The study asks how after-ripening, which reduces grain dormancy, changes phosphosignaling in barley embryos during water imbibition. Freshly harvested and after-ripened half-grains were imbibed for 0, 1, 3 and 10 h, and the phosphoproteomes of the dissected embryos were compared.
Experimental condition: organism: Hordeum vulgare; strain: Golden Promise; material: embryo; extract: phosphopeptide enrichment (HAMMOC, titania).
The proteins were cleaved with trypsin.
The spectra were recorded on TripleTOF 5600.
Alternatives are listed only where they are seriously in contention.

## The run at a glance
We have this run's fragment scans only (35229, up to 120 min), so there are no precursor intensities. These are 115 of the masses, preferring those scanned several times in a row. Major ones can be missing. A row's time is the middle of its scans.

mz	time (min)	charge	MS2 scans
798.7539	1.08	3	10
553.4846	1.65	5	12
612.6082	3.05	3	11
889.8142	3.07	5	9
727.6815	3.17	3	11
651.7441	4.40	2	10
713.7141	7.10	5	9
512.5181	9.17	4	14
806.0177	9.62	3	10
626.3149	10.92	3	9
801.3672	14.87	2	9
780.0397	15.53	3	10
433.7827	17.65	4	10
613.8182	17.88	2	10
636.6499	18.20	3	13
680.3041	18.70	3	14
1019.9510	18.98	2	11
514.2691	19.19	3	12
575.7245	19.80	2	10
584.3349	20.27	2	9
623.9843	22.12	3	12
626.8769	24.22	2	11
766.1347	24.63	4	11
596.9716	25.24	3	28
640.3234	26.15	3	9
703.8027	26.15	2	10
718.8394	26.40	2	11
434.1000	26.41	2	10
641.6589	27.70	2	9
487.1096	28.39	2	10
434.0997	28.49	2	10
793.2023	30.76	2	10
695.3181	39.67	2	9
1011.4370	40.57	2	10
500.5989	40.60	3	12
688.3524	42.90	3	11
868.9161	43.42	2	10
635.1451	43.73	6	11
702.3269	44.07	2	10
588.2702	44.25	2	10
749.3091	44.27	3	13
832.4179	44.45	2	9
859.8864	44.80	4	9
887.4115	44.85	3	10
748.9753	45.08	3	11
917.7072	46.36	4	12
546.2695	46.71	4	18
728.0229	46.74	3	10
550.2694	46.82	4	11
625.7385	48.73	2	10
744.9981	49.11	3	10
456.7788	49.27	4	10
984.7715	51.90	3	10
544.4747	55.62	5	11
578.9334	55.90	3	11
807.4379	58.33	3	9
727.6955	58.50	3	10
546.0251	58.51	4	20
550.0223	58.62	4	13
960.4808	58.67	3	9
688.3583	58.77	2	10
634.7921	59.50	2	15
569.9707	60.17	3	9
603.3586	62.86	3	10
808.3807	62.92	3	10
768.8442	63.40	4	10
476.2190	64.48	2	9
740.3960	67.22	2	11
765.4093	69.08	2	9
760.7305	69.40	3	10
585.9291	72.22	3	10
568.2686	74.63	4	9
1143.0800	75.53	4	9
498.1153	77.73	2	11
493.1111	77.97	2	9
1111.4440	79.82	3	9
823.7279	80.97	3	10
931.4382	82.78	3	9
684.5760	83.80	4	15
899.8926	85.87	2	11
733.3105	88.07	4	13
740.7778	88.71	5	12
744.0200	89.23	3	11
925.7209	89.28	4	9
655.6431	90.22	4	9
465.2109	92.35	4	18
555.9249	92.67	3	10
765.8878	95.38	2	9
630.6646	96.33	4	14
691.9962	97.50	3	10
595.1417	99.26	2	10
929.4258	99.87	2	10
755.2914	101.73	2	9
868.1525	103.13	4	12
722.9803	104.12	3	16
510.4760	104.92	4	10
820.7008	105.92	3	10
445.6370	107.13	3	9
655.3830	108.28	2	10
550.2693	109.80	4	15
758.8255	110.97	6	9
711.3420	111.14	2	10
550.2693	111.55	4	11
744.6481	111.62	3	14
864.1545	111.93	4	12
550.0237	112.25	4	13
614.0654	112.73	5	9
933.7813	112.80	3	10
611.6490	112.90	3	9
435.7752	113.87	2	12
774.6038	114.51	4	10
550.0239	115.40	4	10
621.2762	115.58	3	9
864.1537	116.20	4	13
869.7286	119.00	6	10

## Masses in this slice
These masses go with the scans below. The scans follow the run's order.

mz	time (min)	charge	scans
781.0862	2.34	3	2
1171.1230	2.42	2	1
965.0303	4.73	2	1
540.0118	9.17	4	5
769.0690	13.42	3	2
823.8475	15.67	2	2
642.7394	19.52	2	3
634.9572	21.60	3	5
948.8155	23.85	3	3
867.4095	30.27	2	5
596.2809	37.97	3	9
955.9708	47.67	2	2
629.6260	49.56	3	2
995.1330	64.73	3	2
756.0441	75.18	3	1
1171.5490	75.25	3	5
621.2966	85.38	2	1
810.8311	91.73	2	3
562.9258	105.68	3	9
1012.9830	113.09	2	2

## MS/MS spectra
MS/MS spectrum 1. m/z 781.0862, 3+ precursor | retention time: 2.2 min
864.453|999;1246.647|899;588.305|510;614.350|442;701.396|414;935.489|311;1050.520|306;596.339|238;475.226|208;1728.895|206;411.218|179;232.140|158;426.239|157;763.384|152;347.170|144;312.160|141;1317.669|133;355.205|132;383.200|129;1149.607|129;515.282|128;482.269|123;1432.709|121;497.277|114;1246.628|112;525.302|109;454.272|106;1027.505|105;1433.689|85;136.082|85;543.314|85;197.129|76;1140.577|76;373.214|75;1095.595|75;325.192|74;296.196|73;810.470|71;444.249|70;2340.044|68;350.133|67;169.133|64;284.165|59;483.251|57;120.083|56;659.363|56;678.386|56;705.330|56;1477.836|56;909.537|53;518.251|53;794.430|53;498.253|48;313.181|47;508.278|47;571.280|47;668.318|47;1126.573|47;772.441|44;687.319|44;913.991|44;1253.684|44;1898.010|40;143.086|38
Suggested sequence: AASLTAVPVVDAPVDAYILQDGR - 0.99
Assignments: 232.140: y2, 347.170: y3, 475.226: y4, 588.305: y5, 701.396: y6, 864.453: y7, 935.489: y8, 1050.520: y9, 1149.607: y10, 1246.647: y11, 1317.669: y12, 1432.709: y13, 913.991: y17^2, 1898.010: y18, 444.249: b5, 515.282: b6, 614.350: b7, 810.470: b9, 909.537: b10, 1095.595: b12, 571.280: y5-NH3, 325.192: b4-H2O, 426.239: b5-H2O, 497.277: b6-H2O, 596.339: b7-H2O, 169.133: int. VP-CO, 197.129: int. VP, 296.196: int. VPV, 350.133: int. DAY

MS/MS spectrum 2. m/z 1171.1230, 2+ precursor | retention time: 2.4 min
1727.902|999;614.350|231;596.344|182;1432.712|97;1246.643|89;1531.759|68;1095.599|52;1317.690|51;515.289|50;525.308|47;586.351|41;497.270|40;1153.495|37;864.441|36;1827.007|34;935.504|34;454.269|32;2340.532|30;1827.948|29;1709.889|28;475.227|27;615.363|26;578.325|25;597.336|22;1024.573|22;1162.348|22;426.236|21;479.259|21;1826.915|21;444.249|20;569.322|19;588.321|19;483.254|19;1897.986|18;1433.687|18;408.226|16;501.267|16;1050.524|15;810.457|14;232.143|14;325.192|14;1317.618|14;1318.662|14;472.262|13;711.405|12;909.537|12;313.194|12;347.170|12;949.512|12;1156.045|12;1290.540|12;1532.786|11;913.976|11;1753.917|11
The same neutral mass as scan 1, in a different charge state and at about the same time. Recurring here: scan 1's y7, y8, y9, y11, y12, y13, y17^2 and y18.
Suggested sequence: AASLTAVPVVDAPVDAYILQDGR - 0.99
Assignments: 232.143: y2, 347.170: y3, 475.227: y4, 588.321: y5, 864.441: y7, 935.504: y8, 1050.524: y9, 1246.643: y11, 1317.690: y12, 1432.712: y13, 1531.759: y14, 1727.902: y16, 913.976: y17^2, 1897.986: y18, 949.512: y18^2, 444.249: b5, 515.289: b6, 614.350: b7, 711.405: b8, 810.457: b9, 909.537: b10, 1024.573: b11, 1095.599: b12, 1753.917: b18, 1709.889: y16-H2O, 325.192: b4-H2O, 426.236: b5-H2O, 497.270: b6-H2O, 596.344: b7-H2O

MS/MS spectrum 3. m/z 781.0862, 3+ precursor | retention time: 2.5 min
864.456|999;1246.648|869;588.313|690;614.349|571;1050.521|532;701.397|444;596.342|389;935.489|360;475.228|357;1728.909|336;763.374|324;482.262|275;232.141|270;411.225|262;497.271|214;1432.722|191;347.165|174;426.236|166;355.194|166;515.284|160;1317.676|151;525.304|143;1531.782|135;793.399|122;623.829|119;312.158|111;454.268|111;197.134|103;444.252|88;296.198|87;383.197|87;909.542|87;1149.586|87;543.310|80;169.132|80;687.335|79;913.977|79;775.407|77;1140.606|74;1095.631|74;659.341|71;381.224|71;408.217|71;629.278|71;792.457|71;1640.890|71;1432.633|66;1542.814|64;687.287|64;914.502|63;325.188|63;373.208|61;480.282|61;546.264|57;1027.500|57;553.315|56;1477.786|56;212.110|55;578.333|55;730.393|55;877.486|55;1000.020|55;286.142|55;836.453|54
The same precursor as scan 1 and at about the same time. The peaks in common include scan 1's y7, y8, y9, y10, y11, y12, y13 and y17^2.
Suggested sequence: AASLTAVPVVDAPVDAYILQDGR - 0.99
Assignments: 232.141: y2, 347.165: y3, 475.228: y4, 588.313: y5, 701.397: y6, 864.456: y7, 935.489: y8, 1050.521: y9, 1149.586: y10, 1246.648: y11, 623.829: y11^2, 1317.676: y12, 659.341: y12^2, 1432.722: y13, 1531.782: y14, 913.977: y17^2, 1000.020: y19^2, 444.252: b5, 515.284: b6, 614.349: b7, 909.542: b10, 1477.786: b16, 286.142: y5-NH3^2, 325.188: b4-H2O, 426.236: b5-H2O, 497.271: b6-H2O, 596.342: b7-H2O, 792.457: b9-H2O, 775.407: precursor-NH3^3, 296.198: int. VPV, 312.158: int. PVD, 373.208: int. ASLT, 411.225: int. PVVD, 482.262: int. PVVDA

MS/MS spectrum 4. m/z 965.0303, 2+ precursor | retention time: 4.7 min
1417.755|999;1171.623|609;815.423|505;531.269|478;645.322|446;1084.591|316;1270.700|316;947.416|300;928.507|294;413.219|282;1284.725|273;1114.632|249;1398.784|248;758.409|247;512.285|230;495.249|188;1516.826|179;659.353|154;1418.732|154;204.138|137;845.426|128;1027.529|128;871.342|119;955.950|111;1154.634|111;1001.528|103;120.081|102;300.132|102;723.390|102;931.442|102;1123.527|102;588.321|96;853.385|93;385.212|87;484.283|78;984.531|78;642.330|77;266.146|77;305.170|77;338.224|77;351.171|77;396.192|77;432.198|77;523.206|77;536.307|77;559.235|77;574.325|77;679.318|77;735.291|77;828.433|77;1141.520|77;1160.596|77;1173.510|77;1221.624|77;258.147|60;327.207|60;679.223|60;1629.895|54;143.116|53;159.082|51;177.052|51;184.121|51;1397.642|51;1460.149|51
Suggested sequence: ANNLVFVSGVLGLNPETGK - 0.99
Assignments: 204.138: y2, 531.269: y5, 645.322: y6, 815.423: y8, 928.507: y9, 1084.591: y11, 1171.623: y12, 1270.700: y13, 1417.755: y14, 1516.826: y15, 1629.895: y16, 300.132: b3, 413.219: b4, 512.285: b5, 659.353: b6, 758.409: b7, 1001.528: b10, 1114.632: b11, 1284.725: b13, 1398.784: b14, 396.192: b4-NH3, 495.249: b5-NH3, 642.330: b6-NH3, 828.433: b8-NH3, 984.531: b10-NH3, 1154.634: b12-NH3, 484.283: a5, 120.081: immonium F

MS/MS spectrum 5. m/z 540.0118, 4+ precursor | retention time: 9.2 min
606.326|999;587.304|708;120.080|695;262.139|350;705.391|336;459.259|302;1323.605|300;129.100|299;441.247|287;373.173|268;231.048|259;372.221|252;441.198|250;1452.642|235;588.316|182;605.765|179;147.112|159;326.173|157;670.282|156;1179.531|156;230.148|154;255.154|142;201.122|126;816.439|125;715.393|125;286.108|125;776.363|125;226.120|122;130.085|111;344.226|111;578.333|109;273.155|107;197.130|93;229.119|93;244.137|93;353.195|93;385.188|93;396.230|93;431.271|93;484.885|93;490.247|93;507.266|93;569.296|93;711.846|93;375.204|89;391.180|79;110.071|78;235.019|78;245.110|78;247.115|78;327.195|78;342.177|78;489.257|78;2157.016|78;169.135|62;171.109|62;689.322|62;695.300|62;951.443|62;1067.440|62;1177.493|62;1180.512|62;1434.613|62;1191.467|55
Suggested sequence: KGSVSFVIDC[Glutathione]TKPVEDK - 0.90
Assignments: 147.112: y1, 262.139: y2, 391.180: y3, 490.247: y4, 587.304: y5, 715.393: y6, 816.439: y7, 670.282: y9^2, 1452.642: y10, 484.885: y10^3, 776.363: y11^2, 273.155: b3, 372.221: b4, 459.259: b5, 606.326: b6, 705.391: b7, 353.195: b7^2, 130.085: y1-NH3, 245.110: y2-NH3, 373.173: y3-H2O, 569.296: y5-H2O, 1434.613: y10-H2O, 441.247: b5-H2O, 588.316: b6-H2O, 344.226: a4, 2157.016: precursor, 201.122: int. ID-CO, 229.119: int. ID, 230.148: int. TK, 326.173: int. PVE, 441.198: int. PVED, 120.080: immonium F

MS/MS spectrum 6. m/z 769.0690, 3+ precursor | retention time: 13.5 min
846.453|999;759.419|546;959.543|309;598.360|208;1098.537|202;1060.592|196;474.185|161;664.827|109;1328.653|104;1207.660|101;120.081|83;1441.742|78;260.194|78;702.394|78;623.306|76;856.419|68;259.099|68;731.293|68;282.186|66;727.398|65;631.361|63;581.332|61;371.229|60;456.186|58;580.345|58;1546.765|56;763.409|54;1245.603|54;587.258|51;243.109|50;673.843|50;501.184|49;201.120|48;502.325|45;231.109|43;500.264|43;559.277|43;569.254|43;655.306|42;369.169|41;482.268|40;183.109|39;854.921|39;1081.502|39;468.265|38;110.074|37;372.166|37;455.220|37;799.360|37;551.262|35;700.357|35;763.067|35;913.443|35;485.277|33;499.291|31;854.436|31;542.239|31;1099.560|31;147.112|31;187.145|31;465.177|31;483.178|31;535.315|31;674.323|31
Suggested sequence: VTVANIEEGGQFTISGAEEILK - 0.99
Assignments: 147.112: y1, 260.194: y2, 187.145: y3^2, 502.325: y4, 631.361: y5, 702.394: y6, 759.419: y7, 846.453: y8, 959.543: y9, 1060.592: y10, 1207.660: y11, 854.436: y16^2, 201.120: b2, 371.229: b4, 485.277: b5, 598.360: b6, 727.398: b7, 1098.537: b11, 1245.603: b12, 1546.765: b15, 183.109: b2-H2O, 282.186: b3-H2O, 580.345: b6-H2O, 581.332: b6-NH3, 1081.502: b11-NH3, 1328.653: b13-H2O, 1441.742: b14-H2O, 763.067: precursor-H2O^3, 243.109: int. GGQ, 120.081: immonium F

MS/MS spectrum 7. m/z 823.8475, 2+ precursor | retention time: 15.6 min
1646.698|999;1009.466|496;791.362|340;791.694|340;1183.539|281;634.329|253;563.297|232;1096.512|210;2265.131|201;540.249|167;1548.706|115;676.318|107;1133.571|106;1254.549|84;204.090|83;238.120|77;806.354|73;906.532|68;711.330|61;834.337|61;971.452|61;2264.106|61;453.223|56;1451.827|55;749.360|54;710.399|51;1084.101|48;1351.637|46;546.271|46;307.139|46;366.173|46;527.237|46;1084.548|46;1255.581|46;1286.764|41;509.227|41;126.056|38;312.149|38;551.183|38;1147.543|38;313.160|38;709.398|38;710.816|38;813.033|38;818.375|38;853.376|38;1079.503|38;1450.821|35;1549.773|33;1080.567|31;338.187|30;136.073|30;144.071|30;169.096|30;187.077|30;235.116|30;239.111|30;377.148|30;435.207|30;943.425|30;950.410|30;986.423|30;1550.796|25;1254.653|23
Suggested sequence: AGS[Phospho]PASSPYDAPGSFR - 0.99
Assignments: 563.297: y5, 634.329: y6, 749.360: y7, 1009.466: y9, 1096.512: y10, 1183.539: y11, 1351.637: y13, 676.318: y13^2, 551.183: b6, 546.271: y5-NH3, 710.816: y14-H3PO4^2, 366.173: b5-H3PO4, 540.249: b7-H3PO4, 986.423: b11-H3PO4, 136.073: immonium Y

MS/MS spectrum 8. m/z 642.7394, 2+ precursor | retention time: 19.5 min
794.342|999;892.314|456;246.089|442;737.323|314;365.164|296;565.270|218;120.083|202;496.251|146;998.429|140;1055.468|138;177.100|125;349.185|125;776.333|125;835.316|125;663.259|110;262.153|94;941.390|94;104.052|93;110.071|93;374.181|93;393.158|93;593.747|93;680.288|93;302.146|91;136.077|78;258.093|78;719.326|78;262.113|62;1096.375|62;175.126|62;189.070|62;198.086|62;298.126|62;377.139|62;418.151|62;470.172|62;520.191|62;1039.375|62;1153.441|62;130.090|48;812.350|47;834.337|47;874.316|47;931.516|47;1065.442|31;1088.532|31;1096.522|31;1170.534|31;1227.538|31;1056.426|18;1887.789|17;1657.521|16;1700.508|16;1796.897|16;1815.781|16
Suggested sequence: MGGFGGDS[Phospho]FSSR - 0.98
Assignments: 262.153: y2, 349.185: y3, 496.251: y4, 663.259: y5, 418.151: y7^2, 892.314: y8, 1039.375: y9, 520.191: y9^2, 1153.441: y11, 189.070: b2, 246.089: b3, 393.158: b4, 565.270: y5-H3PO4, 680.288: y6-H3PO4, 737.323: y7-H3PO4, 794.342: y8-H3PO4, 874.316: y8-H2O, 998.429: y10-H3PO4, 1055.468: y11-H3PO4, 365.164: a4, 593.747: precursor-H3PO4^2, 104.052: immonium M, 120.083: immonium F

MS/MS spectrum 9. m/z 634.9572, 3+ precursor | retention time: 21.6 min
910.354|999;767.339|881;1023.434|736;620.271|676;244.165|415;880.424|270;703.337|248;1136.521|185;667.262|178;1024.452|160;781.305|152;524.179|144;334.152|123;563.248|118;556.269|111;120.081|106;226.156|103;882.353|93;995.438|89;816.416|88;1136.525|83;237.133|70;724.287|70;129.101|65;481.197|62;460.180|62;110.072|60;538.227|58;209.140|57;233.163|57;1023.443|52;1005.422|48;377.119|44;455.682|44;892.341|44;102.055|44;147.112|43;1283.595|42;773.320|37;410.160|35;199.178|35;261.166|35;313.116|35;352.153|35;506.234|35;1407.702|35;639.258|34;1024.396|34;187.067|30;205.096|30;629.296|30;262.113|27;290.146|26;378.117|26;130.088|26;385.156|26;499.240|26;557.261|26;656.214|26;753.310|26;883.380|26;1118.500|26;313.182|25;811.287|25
Suggested sequence: HVDEGEGGEIIFGGM[Oxidation]DPK - 0.99
Assignments: 147.112: y1, 244.165: y2, 506.234: y4, 563.248: y5, 620.271: y6, 767.339: y7, 880.424: y8, 237.133: b2, 481.197: b4, 538.227: b5, 667.262: b6, 724.287: b7, 781.305: b8, 910.354: b9, 455.682: b9^2, 1023.434: b10, 1136.521: b11, 1283.595: b12, 129.101: y1-H2O, 130.088: y1-NH3, 226.156: y2-H2O, 556.269: y6-CH4SO, 703.337: y7-CH4SO, 334.152: b3-H2O, 892.341: b9-H2O, 1005.422: b10-H2O, 1118.500: b11-H2O, 209.140: a2, 753.310: a8, 882.353: a9, 995.438: a10, 205.096: int. FG, 102.055: immonium E, 110.072: immonium H, 120.081: immonium F

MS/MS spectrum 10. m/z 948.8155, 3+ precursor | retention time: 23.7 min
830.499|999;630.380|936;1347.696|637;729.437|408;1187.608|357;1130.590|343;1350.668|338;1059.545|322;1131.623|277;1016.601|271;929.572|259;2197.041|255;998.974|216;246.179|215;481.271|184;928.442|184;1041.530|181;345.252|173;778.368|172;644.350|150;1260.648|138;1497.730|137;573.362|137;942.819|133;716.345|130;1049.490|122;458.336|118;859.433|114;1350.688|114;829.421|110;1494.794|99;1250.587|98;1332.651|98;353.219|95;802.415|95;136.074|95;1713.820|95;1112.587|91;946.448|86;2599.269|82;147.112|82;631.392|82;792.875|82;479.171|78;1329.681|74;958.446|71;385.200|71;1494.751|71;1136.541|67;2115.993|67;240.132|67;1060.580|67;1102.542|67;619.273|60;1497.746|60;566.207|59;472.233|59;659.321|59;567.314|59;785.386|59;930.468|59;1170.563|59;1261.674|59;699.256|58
Suggested sequence: PAAIQYGTGSIAGYFSEDSVTVGDLVVK - 0.99
Assignments: 147.112: y1, 246.179: y2, 345.252: y3, 458.336: y4, 573.362: y5, 630.380: y6, 729.437: y7, 830.499: y8, 929.572: y9, 1016.601: y10, 1131.623: y11, 1260.648: y12, 1347.696: y13, 1494.751: y14, 829.421: y15^2, 240.132: b3, 353.219: b4, 481.271: b5, 644.350: b6, 802.415: b8, 859.433: b9, 946.448: b10, 1059.545: b11, 1130.590: b12, 1187.608: b13, 1350.668: b14, 1497.730: b15, 1713.820: b17, 2115.993: b21, 2599.269: b26, 1329.681: y13-H2O, 785.386: b8-NH3, 928.442: b10-H2O, 1041.530: b11-H2O, 1112.587: b12-H2O, 1170.563: b13-NH3, 1332.651: b14-H2O, 2197.041: b22-H2O, 942.819: precursor-H2O^3, 136.074: immonium Y

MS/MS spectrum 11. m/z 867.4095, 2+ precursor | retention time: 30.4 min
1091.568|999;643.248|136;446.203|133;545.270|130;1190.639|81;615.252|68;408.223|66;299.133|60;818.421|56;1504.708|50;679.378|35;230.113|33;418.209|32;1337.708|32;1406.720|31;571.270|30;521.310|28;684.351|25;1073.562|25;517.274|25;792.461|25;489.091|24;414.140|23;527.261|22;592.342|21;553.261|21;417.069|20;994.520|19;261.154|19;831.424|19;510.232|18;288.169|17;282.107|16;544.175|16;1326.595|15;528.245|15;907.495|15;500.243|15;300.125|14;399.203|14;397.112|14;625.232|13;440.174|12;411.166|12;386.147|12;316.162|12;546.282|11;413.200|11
Suggested sequence: TQS[Phospho]FVPSDLSAIFGGK - 0.99
Assignments: 261.154: y3, 408.223: y4, 521.310: y5, 592.342: y6, 679.378: y7, 792.461: y8, 907.495: y9, 994.520: y10, 1091.568: y11, 546.282: y11^2, 1190.639: y12, 1337.708: y13, 1504.708: y14, 230.113: b2, 397.112: b3, 544.175: b4, 643.248: b5, 1326.595: b12, 1073.562: y11-H2O, 1406.720: y14-H3PO4, 299.133: b3-H3PO4, 446.203: b4-H3PO4, 545.270: b5-H3PO4, 625.232: b5-H2O, 615.252: a5, 818.421: precursor-H3PO4^2, 413.200: int. PSDL, 414.140: int. S[Phospho]FV, 571.270: int. PSDLSA

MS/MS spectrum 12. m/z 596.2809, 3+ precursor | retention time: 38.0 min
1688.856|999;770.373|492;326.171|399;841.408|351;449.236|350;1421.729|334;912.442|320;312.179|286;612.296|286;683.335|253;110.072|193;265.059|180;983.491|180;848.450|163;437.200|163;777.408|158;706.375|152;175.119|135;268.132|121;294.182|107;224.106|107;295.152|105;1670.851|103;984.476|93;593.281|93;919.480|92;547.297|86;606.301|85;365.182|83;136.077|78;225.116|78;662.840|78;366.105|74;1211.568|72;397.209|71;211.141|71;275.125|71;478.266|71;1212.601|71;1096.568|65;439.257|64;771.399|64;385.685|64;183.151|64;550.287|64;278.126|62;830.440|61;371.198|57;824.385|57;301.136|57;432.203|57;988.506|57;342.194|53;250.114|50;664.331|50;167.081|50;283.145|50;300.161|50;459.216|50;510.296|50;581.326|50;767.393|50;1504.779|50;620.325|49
Suggested sequence: S[Phospho]PTPLDLAAASAYHHR - 0.98
Assignments: 175.119: y1, 312.179: y2, 449.236: y3, 612.296: y4, 683.335: y5, 770.373: y6, 385.685: y6^2, 841.408: y7, 912.442: y8, 983.491: y9, 1096.568: y10, 606.301: y11^2, 662.840: y12^2, 1421.729: y13, 265.059: b2, 366.105: b3, 295.152: y2-NH3, 432.203: y3-NH3, 824.385: y7-NH3, 1504.779: y14-H2O, 167.081: b2-H3PO4, 268.132: b3-H3PO4, 365.182: b4-H3PO4, 478.266: b5-H3PO4, 706.375: b7-H3PO4, 777.408: b8-H3PO4, 848.450: b9-H3PO4, 919.480: b10-H3PO4, 275.125: int. HH, 326.171: int. PLD, 439.257: int. PLDL, 510.296: int. PLDLA, 581.326: int. PLDLAA, 110.072: immonium H, 136.077: immonium Y

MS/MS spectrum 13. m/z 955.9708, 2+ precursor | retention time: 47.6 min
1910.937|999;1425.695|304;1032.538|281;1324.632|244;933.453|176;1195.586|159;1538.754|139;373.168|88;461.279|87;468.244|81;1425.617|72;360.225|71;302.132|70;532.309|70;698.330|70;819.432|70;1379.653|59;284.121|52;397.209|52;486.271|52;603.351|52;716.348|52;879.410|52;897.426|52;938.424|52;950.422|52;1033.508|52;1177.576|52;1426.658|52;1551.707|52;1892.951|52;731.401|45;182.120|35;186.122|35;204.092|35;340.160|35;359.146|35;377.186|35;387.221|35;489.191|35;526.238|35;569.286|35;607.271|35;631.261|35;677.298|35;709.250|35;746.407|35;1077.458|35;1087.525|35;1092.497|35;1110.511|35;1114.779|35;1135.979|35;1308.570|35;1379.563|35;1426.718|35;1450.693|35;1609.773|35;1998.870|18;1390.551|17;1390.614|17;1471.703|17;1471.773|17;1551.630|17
Suggested sequence: TAEALTEYVNSEAATNVK - 0.99
Assignments: 360.225: y3, 461.279: y4, 532.309: y5, 603.351: y6, 819.432: y8, 933.453: y9, 1032.538: y10, 1195.586: y11, 1324.632: y12, 1425.695: y13, 1538.754: y14, 302.132: b3, 373.168: b4, 716.348: b7, 879.410: b8, 1308.570: b12, 1379.653: b13, 1450.693: b14, 1551.707: b15, 1177.576: y11-H2O, 284.121: b3-H2O, 468.244: b5-H2O, 569.286: b6-H2O, 698.330: b7-H2O, 1910.937: precursor

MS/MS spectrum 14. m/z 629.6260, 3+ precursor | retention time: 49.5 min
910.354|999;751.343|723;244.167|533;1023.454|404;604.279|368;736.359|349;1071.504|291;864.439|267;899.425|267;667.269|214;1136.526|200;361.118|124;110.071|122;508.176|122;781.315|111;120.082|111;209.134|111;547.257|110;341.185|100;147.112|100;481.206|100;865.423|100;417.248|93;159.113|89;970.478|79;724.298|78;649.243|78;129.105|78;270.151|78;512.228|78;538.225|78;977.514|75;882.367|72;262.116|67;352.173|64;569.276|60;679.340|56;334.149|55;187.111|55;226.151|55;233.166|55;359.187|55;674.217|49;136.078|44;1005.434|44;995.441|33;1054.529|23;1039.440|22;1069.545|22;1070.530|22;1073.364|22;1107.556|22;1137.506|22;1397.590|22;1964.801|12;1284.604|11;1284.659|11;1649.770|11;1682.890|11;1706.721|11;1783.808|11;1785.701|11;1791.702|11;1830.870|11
Compared with scan 9, the neutral mass is about 15.99 Da lighter. Recurring here: that scan's b6, b7, b8, b9, b10, b11, y1 and y2. Moved by the same mass: that scan's y5 to 547.257, y6 to 604.279, y7 to 751.343, y8 to 864.439.
Suggested sequence: HVDEGEGGEIIFGGMDPK - 0.99
Assignments: 147.112: y1, 244.167: y2, 359.187: y3, 547.257: y5, 604.279: y6, 751.343: y7, 864.439: y8, 977.514: y9, 481.206: b4, 538.225: b5, 667.269: b6, 724.298: b7, 781.315: b8, 910.354: b9, 1023.454: b10, 512.228: b10^2, 1136.526: b11, 341.185: y3-H2O, 334.149: b3-H2O, 1005.434: b10-H2O, 882.367: a9, 995.441: a10, 361.118: int. GGMD, 110.071: immonium H, 120.082: immonium F

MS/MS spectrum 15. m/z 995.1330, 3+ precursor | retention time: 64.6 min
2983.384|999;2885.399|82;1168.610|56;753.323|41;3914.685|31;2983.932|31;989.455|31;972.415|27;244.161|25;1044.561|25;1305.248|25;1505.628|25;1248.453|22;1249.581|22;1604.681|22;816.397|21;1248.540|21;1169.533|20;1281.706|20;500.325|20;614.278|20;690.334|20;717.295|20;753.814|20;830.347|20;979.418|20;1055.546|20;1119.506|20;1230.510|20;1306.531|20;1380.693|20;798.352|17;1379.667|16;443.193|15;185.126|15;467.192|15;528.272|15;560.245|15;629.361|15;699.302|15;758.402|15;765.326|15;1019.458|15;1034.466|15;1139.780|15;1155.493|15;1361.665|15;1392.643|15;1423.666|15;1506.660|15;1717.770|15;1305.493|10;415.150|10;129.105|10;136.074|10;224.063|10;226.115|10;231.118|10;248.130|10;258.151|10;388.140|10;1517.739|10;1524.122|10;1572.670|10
Suggested sequence: REEASGSVSSEEQEVILS[Phospho]EVEEQKPK - 0.90
Assignments: 244.161: y2, 500.325: y4, 629.361: y5, 758.402: y6, 1379.667: y11, 690.334: y11^2, 1249.581: y22^2, 816.397: b8, 1119.506: b11, 560.245: b11^2, 1248.540: b12, 1505.628: b14, 753.323: b14^2, 1604.681: b15, 1717.770: b16, 1055.546: y9-H3PO4, 528.272: y9-H3PO4^2, 1168.610: y10-H3PO4, 1281.706: y11-H3PO4, 1361.665: y11-H2O, 699.302: b7-H2O, 1230.510: b12-H2O, 989.455: precursor-NH3^3, 2983.384: precursor

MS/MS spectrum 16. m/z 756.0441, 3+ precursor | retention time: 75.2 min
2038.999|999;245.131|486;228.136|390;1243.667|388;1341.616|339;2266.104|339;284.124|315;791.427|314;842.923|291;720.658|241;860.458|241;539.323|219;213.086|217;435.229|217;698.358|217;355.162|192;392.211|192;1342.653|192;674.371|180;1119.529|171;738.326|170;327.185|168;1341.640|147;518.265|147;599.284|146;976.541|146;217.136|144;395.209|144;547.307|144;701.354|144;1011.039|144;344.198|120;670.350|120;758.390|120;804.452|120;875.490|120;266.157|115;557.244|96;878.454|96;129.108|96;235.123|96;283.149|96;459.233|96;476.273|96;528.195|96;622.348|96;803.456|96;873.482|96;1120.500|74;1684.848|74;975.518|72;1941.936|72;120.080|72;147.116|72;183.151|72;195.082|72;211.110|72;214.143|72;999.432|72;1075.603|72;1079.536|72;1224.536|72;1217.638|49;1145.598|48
Suggested sequence: LNPDAAPFVPASKS[Phospho]PFAESLK - 0.65; alternatively LNPDAAPFVPAS[Phospho]KSPFAESLK - 0.25
Too few site-determining ions to place the modification firmly.
Assignments (first sequence): 476.273: y4, 547.307: y5, 791.427: y7, 1341.640: y12, 1684.848: y15, 842.923: y15^2, 878.454: y16^2, 1941.936: y18, 2038.999: y19, 228.136: b2, 860.458: y8-H3PO4, 1243.667: y12-H3PO4, 622.348: y12-H3PO4^2, 211.110: b2-NH3, 284.124: int. PDA, 344.198: int. PFV, 355.162: int. PDAA, 599.284: int. PDAAPF, 120.080: immonium F, 1342.653: y12 iso1

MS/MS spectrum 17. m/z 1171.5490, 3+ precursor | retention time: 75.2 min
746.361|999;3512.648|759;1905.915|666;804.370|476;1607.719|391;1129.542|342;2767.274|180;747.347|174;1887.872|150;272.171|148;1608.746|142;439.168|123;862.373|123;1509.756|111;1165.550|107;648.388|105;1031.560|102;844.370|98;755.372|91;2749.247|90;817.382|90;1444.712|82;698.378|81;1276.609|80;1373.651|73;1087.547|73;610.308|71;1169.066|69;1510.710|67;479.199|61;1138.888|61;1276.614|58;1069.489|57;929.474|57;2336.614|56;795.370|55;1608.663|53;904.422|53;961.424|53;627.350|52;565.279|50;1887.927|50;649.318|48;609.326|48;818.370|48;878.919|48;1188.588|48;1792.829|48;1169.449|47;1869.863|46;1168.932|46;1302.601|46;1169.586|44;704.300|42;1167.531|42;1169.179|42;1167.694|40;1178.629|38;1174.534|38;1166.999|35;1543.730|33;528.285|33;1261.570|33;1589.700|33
Suggested sequence: AGATLNVAGSSASTNAASSSSLPSM[Oxidation]FPAGSAPPLS[Phospho]PR - 0.99
Assignments: 272.171: y2, 439.168: y3, 649.318: y5, 746.361: y6, 817.382: y7, 904.422: y8, 1129.542: y11, 565.279: y11^2, 1276.609: y12, 1607.719: y15, 804.370: y15^2, 528.285: b6, 627.350: b7, 698.378: b8, 929.474: b11, 1087.547: b13, 1188.588: b14, 1373.651: b16, 1444.712: b17, 1792.829: b21, 1905.915: b22, 2767.274: b31, 648.388: y6-H3PO4, 1031.560: y11-H3PO4, 1178.629: y12-H3PO4, 1509.756: y15-H3PO4, 1543.730: y15-CH4SO, 1589.700: y15-H2O, 755.372: y15-H3PO4^2, 795.370: y15-H2O^2, 609.326: b7-H2O, 610.308: b7-NH3, 1887.927: b22-H2O, 2749.247: b31-H2O, 1138.888: precursor-H3PO4^3, 1165.550: precursor-H2O^3, 3512.648: precursor, 479.199: int. PSM[Oxidation]F

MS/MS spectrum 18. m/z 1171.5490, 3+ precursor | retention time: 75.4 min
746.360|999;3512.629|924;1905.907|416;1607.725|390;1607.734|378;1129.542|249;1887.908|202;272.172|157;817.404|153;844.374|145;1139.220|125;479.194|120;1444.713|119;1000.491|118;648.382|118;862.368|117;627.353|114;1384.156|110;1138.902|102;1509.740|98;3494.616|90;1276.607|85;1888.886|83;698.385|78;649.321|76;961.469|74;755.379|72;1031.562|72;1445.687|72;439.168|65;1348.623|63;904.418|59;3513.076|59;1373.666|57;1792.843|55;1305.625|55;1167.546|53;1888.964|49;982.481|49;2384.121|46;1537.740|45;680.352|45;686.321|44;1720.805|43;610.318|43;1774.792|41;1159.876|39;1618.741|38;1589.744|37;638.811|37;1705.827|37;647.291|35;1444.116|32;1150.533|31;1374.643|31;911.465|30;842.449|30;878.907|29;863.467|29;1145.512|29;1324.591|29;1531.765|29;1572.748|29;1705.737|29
The same precursor as scan 17 and at about the same time. The peaks in common include that scan's b22, y2, y3, y6, y8, y11, y12 and y15.
Suggested sequence: AGATLNVAGSSASTNAASSSSLPSM[Oxidation]FPAGSAPPLS[Phospho]PR - 0.99
Assignments: 272.172: y2, 439.168: y3, 746.360: y6, 817.404: y7, 904.418: y8, 961.469: y9, 1129.542: y11, 1276.607: y12, 638.811: y12^2, 1607.725: y15, 1720.805: y16, 627.353: b7, 698.385: b8, 842.449: b10, 1000.491: b12, 1373.666: b16, 1444.713: b17, 1531.765: b18, 1618.741: b19, 1705.827: b20, 1792.843: b21, 1905.907: b22, 2384.121: b26, 648.382: y6-H3PO4, 863.467: y9-H3PO4, 1031.562: y11-H3PO4, 1509.740: y15-H3PO4, 1589.744: y15-H2O, 755.379: y15-H3PO4^2, 610.318: b7-NH3, 911.465: b11-H2O, 982.481: b12-H2O, 1774.792: b21-H2O, 1887.908: b22-H2O, 1888.886: b22-NH3, 1138.902: precursor-H3PO4^3, 3512.629: precursor, 479.194: int. PSM[Oxidation]F, 647.291: int. PSM[Oxidation]FPA

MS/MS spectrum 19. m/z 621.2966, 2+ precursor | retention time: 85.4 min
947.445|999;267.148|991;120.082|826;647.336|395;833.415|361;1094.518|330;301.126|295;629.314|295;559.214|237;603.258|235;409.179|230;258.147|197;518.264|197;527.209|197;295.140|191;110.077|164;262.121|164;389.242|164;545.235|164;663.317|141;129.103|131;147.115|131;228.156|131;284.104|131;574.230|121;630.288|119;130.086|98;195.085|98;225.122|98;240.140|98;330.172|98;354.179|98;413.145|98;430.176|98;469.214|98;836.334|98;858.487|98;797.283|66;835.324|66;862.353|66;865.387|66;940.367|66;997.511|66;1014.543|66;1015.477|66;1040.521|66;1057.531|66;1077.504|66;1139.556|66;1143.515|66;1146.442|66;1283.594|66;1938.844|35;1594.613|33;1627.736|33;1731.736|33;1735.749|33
Suggested sequence: FFNWEEIEK - 0.99
Assignments: 147.115: y1, 389.242: y3, 647.336: y5, 833.415: y6, 947.445: y7, 1094.518: y8, 295.140: b2, 409.179: b3, 129.103: y1-H2O, 130.086: y1-NH3, 258.147: y2-H2O, 629.314: y5-H2O, 630.288: y5-NH3, 1077.504: y8-NH3, 836.334: b6-NH3, 267.148: a2, 262.121: int. FN, 430.176: int. NWE, 559.214: int. NWEE, 120.082: immonium F

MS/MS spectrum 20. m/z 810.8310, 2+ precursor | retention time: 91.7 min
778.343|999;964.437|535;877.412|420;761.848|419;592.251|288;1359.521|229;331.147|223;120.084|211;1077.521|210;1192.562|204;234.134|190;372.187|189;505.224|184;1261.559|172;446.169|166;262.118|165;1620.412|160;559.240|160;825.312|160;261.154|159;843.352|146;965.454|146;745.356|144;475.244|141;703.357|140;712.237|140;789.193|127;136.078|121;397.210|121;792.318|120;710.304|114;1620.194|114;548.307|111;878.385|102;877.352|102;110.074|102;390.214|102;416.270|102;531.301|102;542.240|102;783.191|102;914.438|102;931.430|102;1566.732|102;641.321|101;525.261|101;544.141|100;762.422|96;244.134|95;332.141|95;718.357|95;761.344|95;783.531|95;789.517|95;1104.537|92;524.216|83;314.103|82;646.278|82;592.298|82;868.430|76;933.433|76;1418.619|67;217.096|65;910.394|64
Suggested sequence: NFS[Phospho]DLSVWSDENK - 0.99
Assignments: 261.154: y2, 505.224: y4, 592.251: y5, 778.343: y6, 877.412: y7, 964.437: y8, 1077.521: y9, 1192.562: y10, 1359.521: y11, 262.118: b2, 544.141: b4, 244.134: y2-NH3, 372.187: y3-H2O, 1261.559: y11-H3PO4, 331.147: b3-H3PO4, 446.169: b4-H3PO4, 559.240: b5-H3PO4, 646.278: b6-H3PO4, 745.356: b7-H3PO4, 825.312: b7-H2O, 931.430: b8-H3PO4, 761.848: precursor-H3PO4^2

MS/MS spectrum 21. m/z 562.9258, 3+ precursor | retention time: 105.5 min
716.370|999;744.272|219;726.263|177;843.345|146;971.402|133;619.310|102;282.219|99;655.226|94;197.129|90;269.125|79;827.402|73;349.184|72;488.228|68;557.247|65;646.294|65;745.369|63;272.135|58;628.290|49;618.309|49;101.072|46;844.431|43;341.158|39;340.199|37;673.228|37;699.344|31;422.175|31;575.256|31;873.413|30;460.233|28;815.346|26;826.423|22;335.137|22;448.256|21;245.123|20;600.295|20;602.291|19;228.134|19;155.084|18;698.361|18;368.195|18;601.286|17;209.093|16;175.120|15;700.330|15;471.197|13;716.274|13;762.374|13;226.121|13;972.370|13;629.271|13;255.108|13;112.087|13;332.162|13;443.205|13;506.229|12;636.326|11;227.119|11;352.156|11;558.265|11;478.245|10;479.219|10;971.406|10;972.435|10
Suggested sequence: RDS[Phospho]FSAVQPGNVSSR - 0.98
Assignments: 175.120: y1, 349.184: y3, 448.256: y4, 619.310: y6, 716.370: y7, 844.431: y8, 272.135: b2, 673.228: b5, 744.272: b6, 843.345: b7, 422.175: b7^2, 971.402: b8, 245.123: y2-NH3, 332.162: y3-NH3, 602.291: y6-NH3, 698.361: y7-H2O, 699.344: y7-NH3, 826.423: y8-H2O, 827.402: y8-NH3, 255.108: b2-NH3, 341.158: b3-H3PO4, 488.228: b4-H3PO4, 575.256: b5-H3PO4, 655.226: b5-H2O, 646.294: b6-H3PO4, 726.263: b6-H2O, 745.369: b7-H3PO4, 873.413: b8-H3PO4, 716.274: a6, 815.346: a7, 557.247: precursor-NH3^3, 155.084: int. PG, 226.121: int. QP, 228.134: int. VQ, 269.125: int. PGN, 368.195: int. PGNV, 101.072: immonium Q, 112.087: immonium R-NH3

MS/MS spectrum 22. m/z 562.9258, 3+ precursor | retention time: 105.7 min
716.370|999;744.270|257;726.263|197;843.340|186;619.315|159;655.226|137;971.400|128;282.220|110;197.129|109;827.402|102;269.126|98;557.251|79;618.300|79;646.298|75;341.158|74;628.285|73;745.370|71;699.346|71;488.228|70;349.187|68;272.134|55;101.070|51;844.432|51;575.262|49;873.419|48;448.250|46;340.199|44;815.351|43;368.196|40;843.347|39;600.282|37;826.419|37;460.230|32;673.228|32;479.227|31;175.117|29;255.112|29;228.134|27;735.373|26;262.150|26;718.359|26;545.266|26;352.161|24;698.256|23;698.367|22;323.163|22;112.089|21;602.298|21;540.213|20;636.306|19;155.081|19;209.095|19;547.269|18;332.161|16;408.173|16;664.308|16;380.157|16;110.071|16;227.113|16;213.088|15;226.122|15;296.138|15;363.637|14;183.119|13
Same precursor as scan 21 and at about the same time. The peaks in common include that scan's b7, b8, y1, y3, y4, y6, y7 and y8.
Suggested sequence: RDS[Phospho]FSAVQPGNVSSR - 0.98
Assignments: 175.117: y1, 262.150: y2, 349.187: y3, 448.250: y4, 619.315: y6, 716.370: y7, 844.432: y8, 272.134: b2, 673.228: b5, 744.270: b6, 843.340: b7, 971.400: b8, 332.161: y3-NH3, 545.266: y5-NH3, 602.298: y6-NH3, 698.367: y7-H2O, 699.346: y7-NH3, 826.419: y8-H2O, 827.402: y8-NH3, 255.112: b2-NH3, 341.158: b3-H3PO4, 488.228: b4-H3PO4, 575.262: b5-H3PO4, 655.226: b5-H2O, 646.298: b6-H3PO4, 726.263: b6-H2O, 363.637: b6-H2O^2, 745.370: b7-H3PO4, 873.419: b8-H3PO4, 557.251: precursor-NH3^3, 155.081: int. PG, 228.134: int. VQ, 269.126: int. PGN, 101.070: immonium Q

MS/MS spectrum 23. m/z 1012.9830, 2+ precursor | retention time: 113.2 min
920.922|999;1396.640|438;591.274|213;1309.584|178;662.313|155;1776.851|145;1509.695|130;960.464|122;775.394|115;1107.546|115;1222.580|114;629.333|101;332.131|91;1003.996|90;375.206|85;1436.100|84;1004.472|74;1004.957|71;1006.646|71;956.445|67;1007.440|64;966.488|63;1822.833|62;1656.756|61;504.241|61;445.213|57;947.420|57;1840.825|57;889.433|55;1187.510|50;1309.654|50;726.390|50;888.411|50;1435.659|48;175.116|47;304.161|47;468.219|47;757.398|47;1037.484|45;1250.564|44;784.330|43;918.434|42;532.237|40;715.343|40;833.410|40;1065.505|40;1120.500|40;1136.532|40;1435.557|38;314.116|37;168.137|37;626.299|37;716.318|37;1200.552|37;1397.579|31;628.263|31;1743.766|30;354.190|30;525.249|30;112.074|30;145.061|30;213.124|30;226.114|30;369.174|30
Suggested sequence: IAPSM[Oxidation]LSSDFANLASEAER - 0.99
Assignments: 175.116: y1, 304.161: y2, 504.241: y4, 591.274: y5, 662.313: y6, 775.394: y7, 889.433: y8, 960.464: y9, 1107.546: y10, 1222.580: y11, 1309.584: y12, 1396.640: y13, 1509.695: y14, 1656.756: y15, 1743.766: y16, 1840.825: y17, 920.922: y17^2, 956.445: y18^2, 629.333: b6, 918.434: b9, 1065.505: b10, 1136.532: b11, 1250.564: b12, 757.398: y7-H2O, 1822.833: y17-H2O, 947.420: y18-H2O^2, 1003.996: precursor-H2O^2, 1004.472: precursor-NH3^2, 445.213: int. PSM[Oxidation]L

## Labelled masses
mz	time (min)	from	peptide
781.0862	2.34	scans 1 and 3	AASLTAVPVVDAPVDAYILQDGR
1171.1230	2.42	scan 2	AASLTAVPVVDAPVDAYILQDGR
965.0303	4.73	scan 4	ANNLVFVSGVLGLNPETGK
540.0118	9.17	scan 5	KGSVSFVIDC[Glutathione]TKPVEDK
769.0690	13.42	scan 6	VTVANIEEGGQFTISGAEEILK
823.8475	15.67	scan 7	AGS[Phospho]PASSPYDAPGSFR
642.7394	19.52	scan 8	MGGFGGDS[Phospho]FSSR
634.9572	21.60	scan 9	HVDEGEGGEIIFGGM[Oxidation]DPK
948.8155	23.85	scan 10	PAAIQYGTGSIAGYFSEDSVTVGDLVVK
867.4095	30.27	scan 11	TQS[Phospho]FVPSDLSAIFGGK
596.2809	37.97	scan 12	S[Phospho]PTPLDLAAASAYHHR
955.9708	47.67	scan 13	TAEALTEYVNSEAATNVK
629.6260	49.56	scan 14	HVDEGEGGEIIFGGMDPK
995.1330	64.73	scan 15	REEASGSVSSEEQEVILS[Phospho]EVEEQKPK
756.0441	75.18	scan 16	LNPDAAPFVPASKS[Phospho]PFAESLK (site uncertain)
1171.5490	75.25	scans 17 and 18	AGATLNVAGSSASTNAASSSSLPSM[Oxidation]FPAGSAPPLS[Phospho]PR
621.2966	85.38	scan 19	FFNWEEIEK
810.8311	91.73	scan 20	NFS[Phospho]DLSVWSDENK
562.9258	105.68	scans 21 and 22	RDS[Phospho]FSAVQPGNVSSR
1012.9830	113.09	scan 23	IAPSM[Oxidation]LSSDFANLASEAER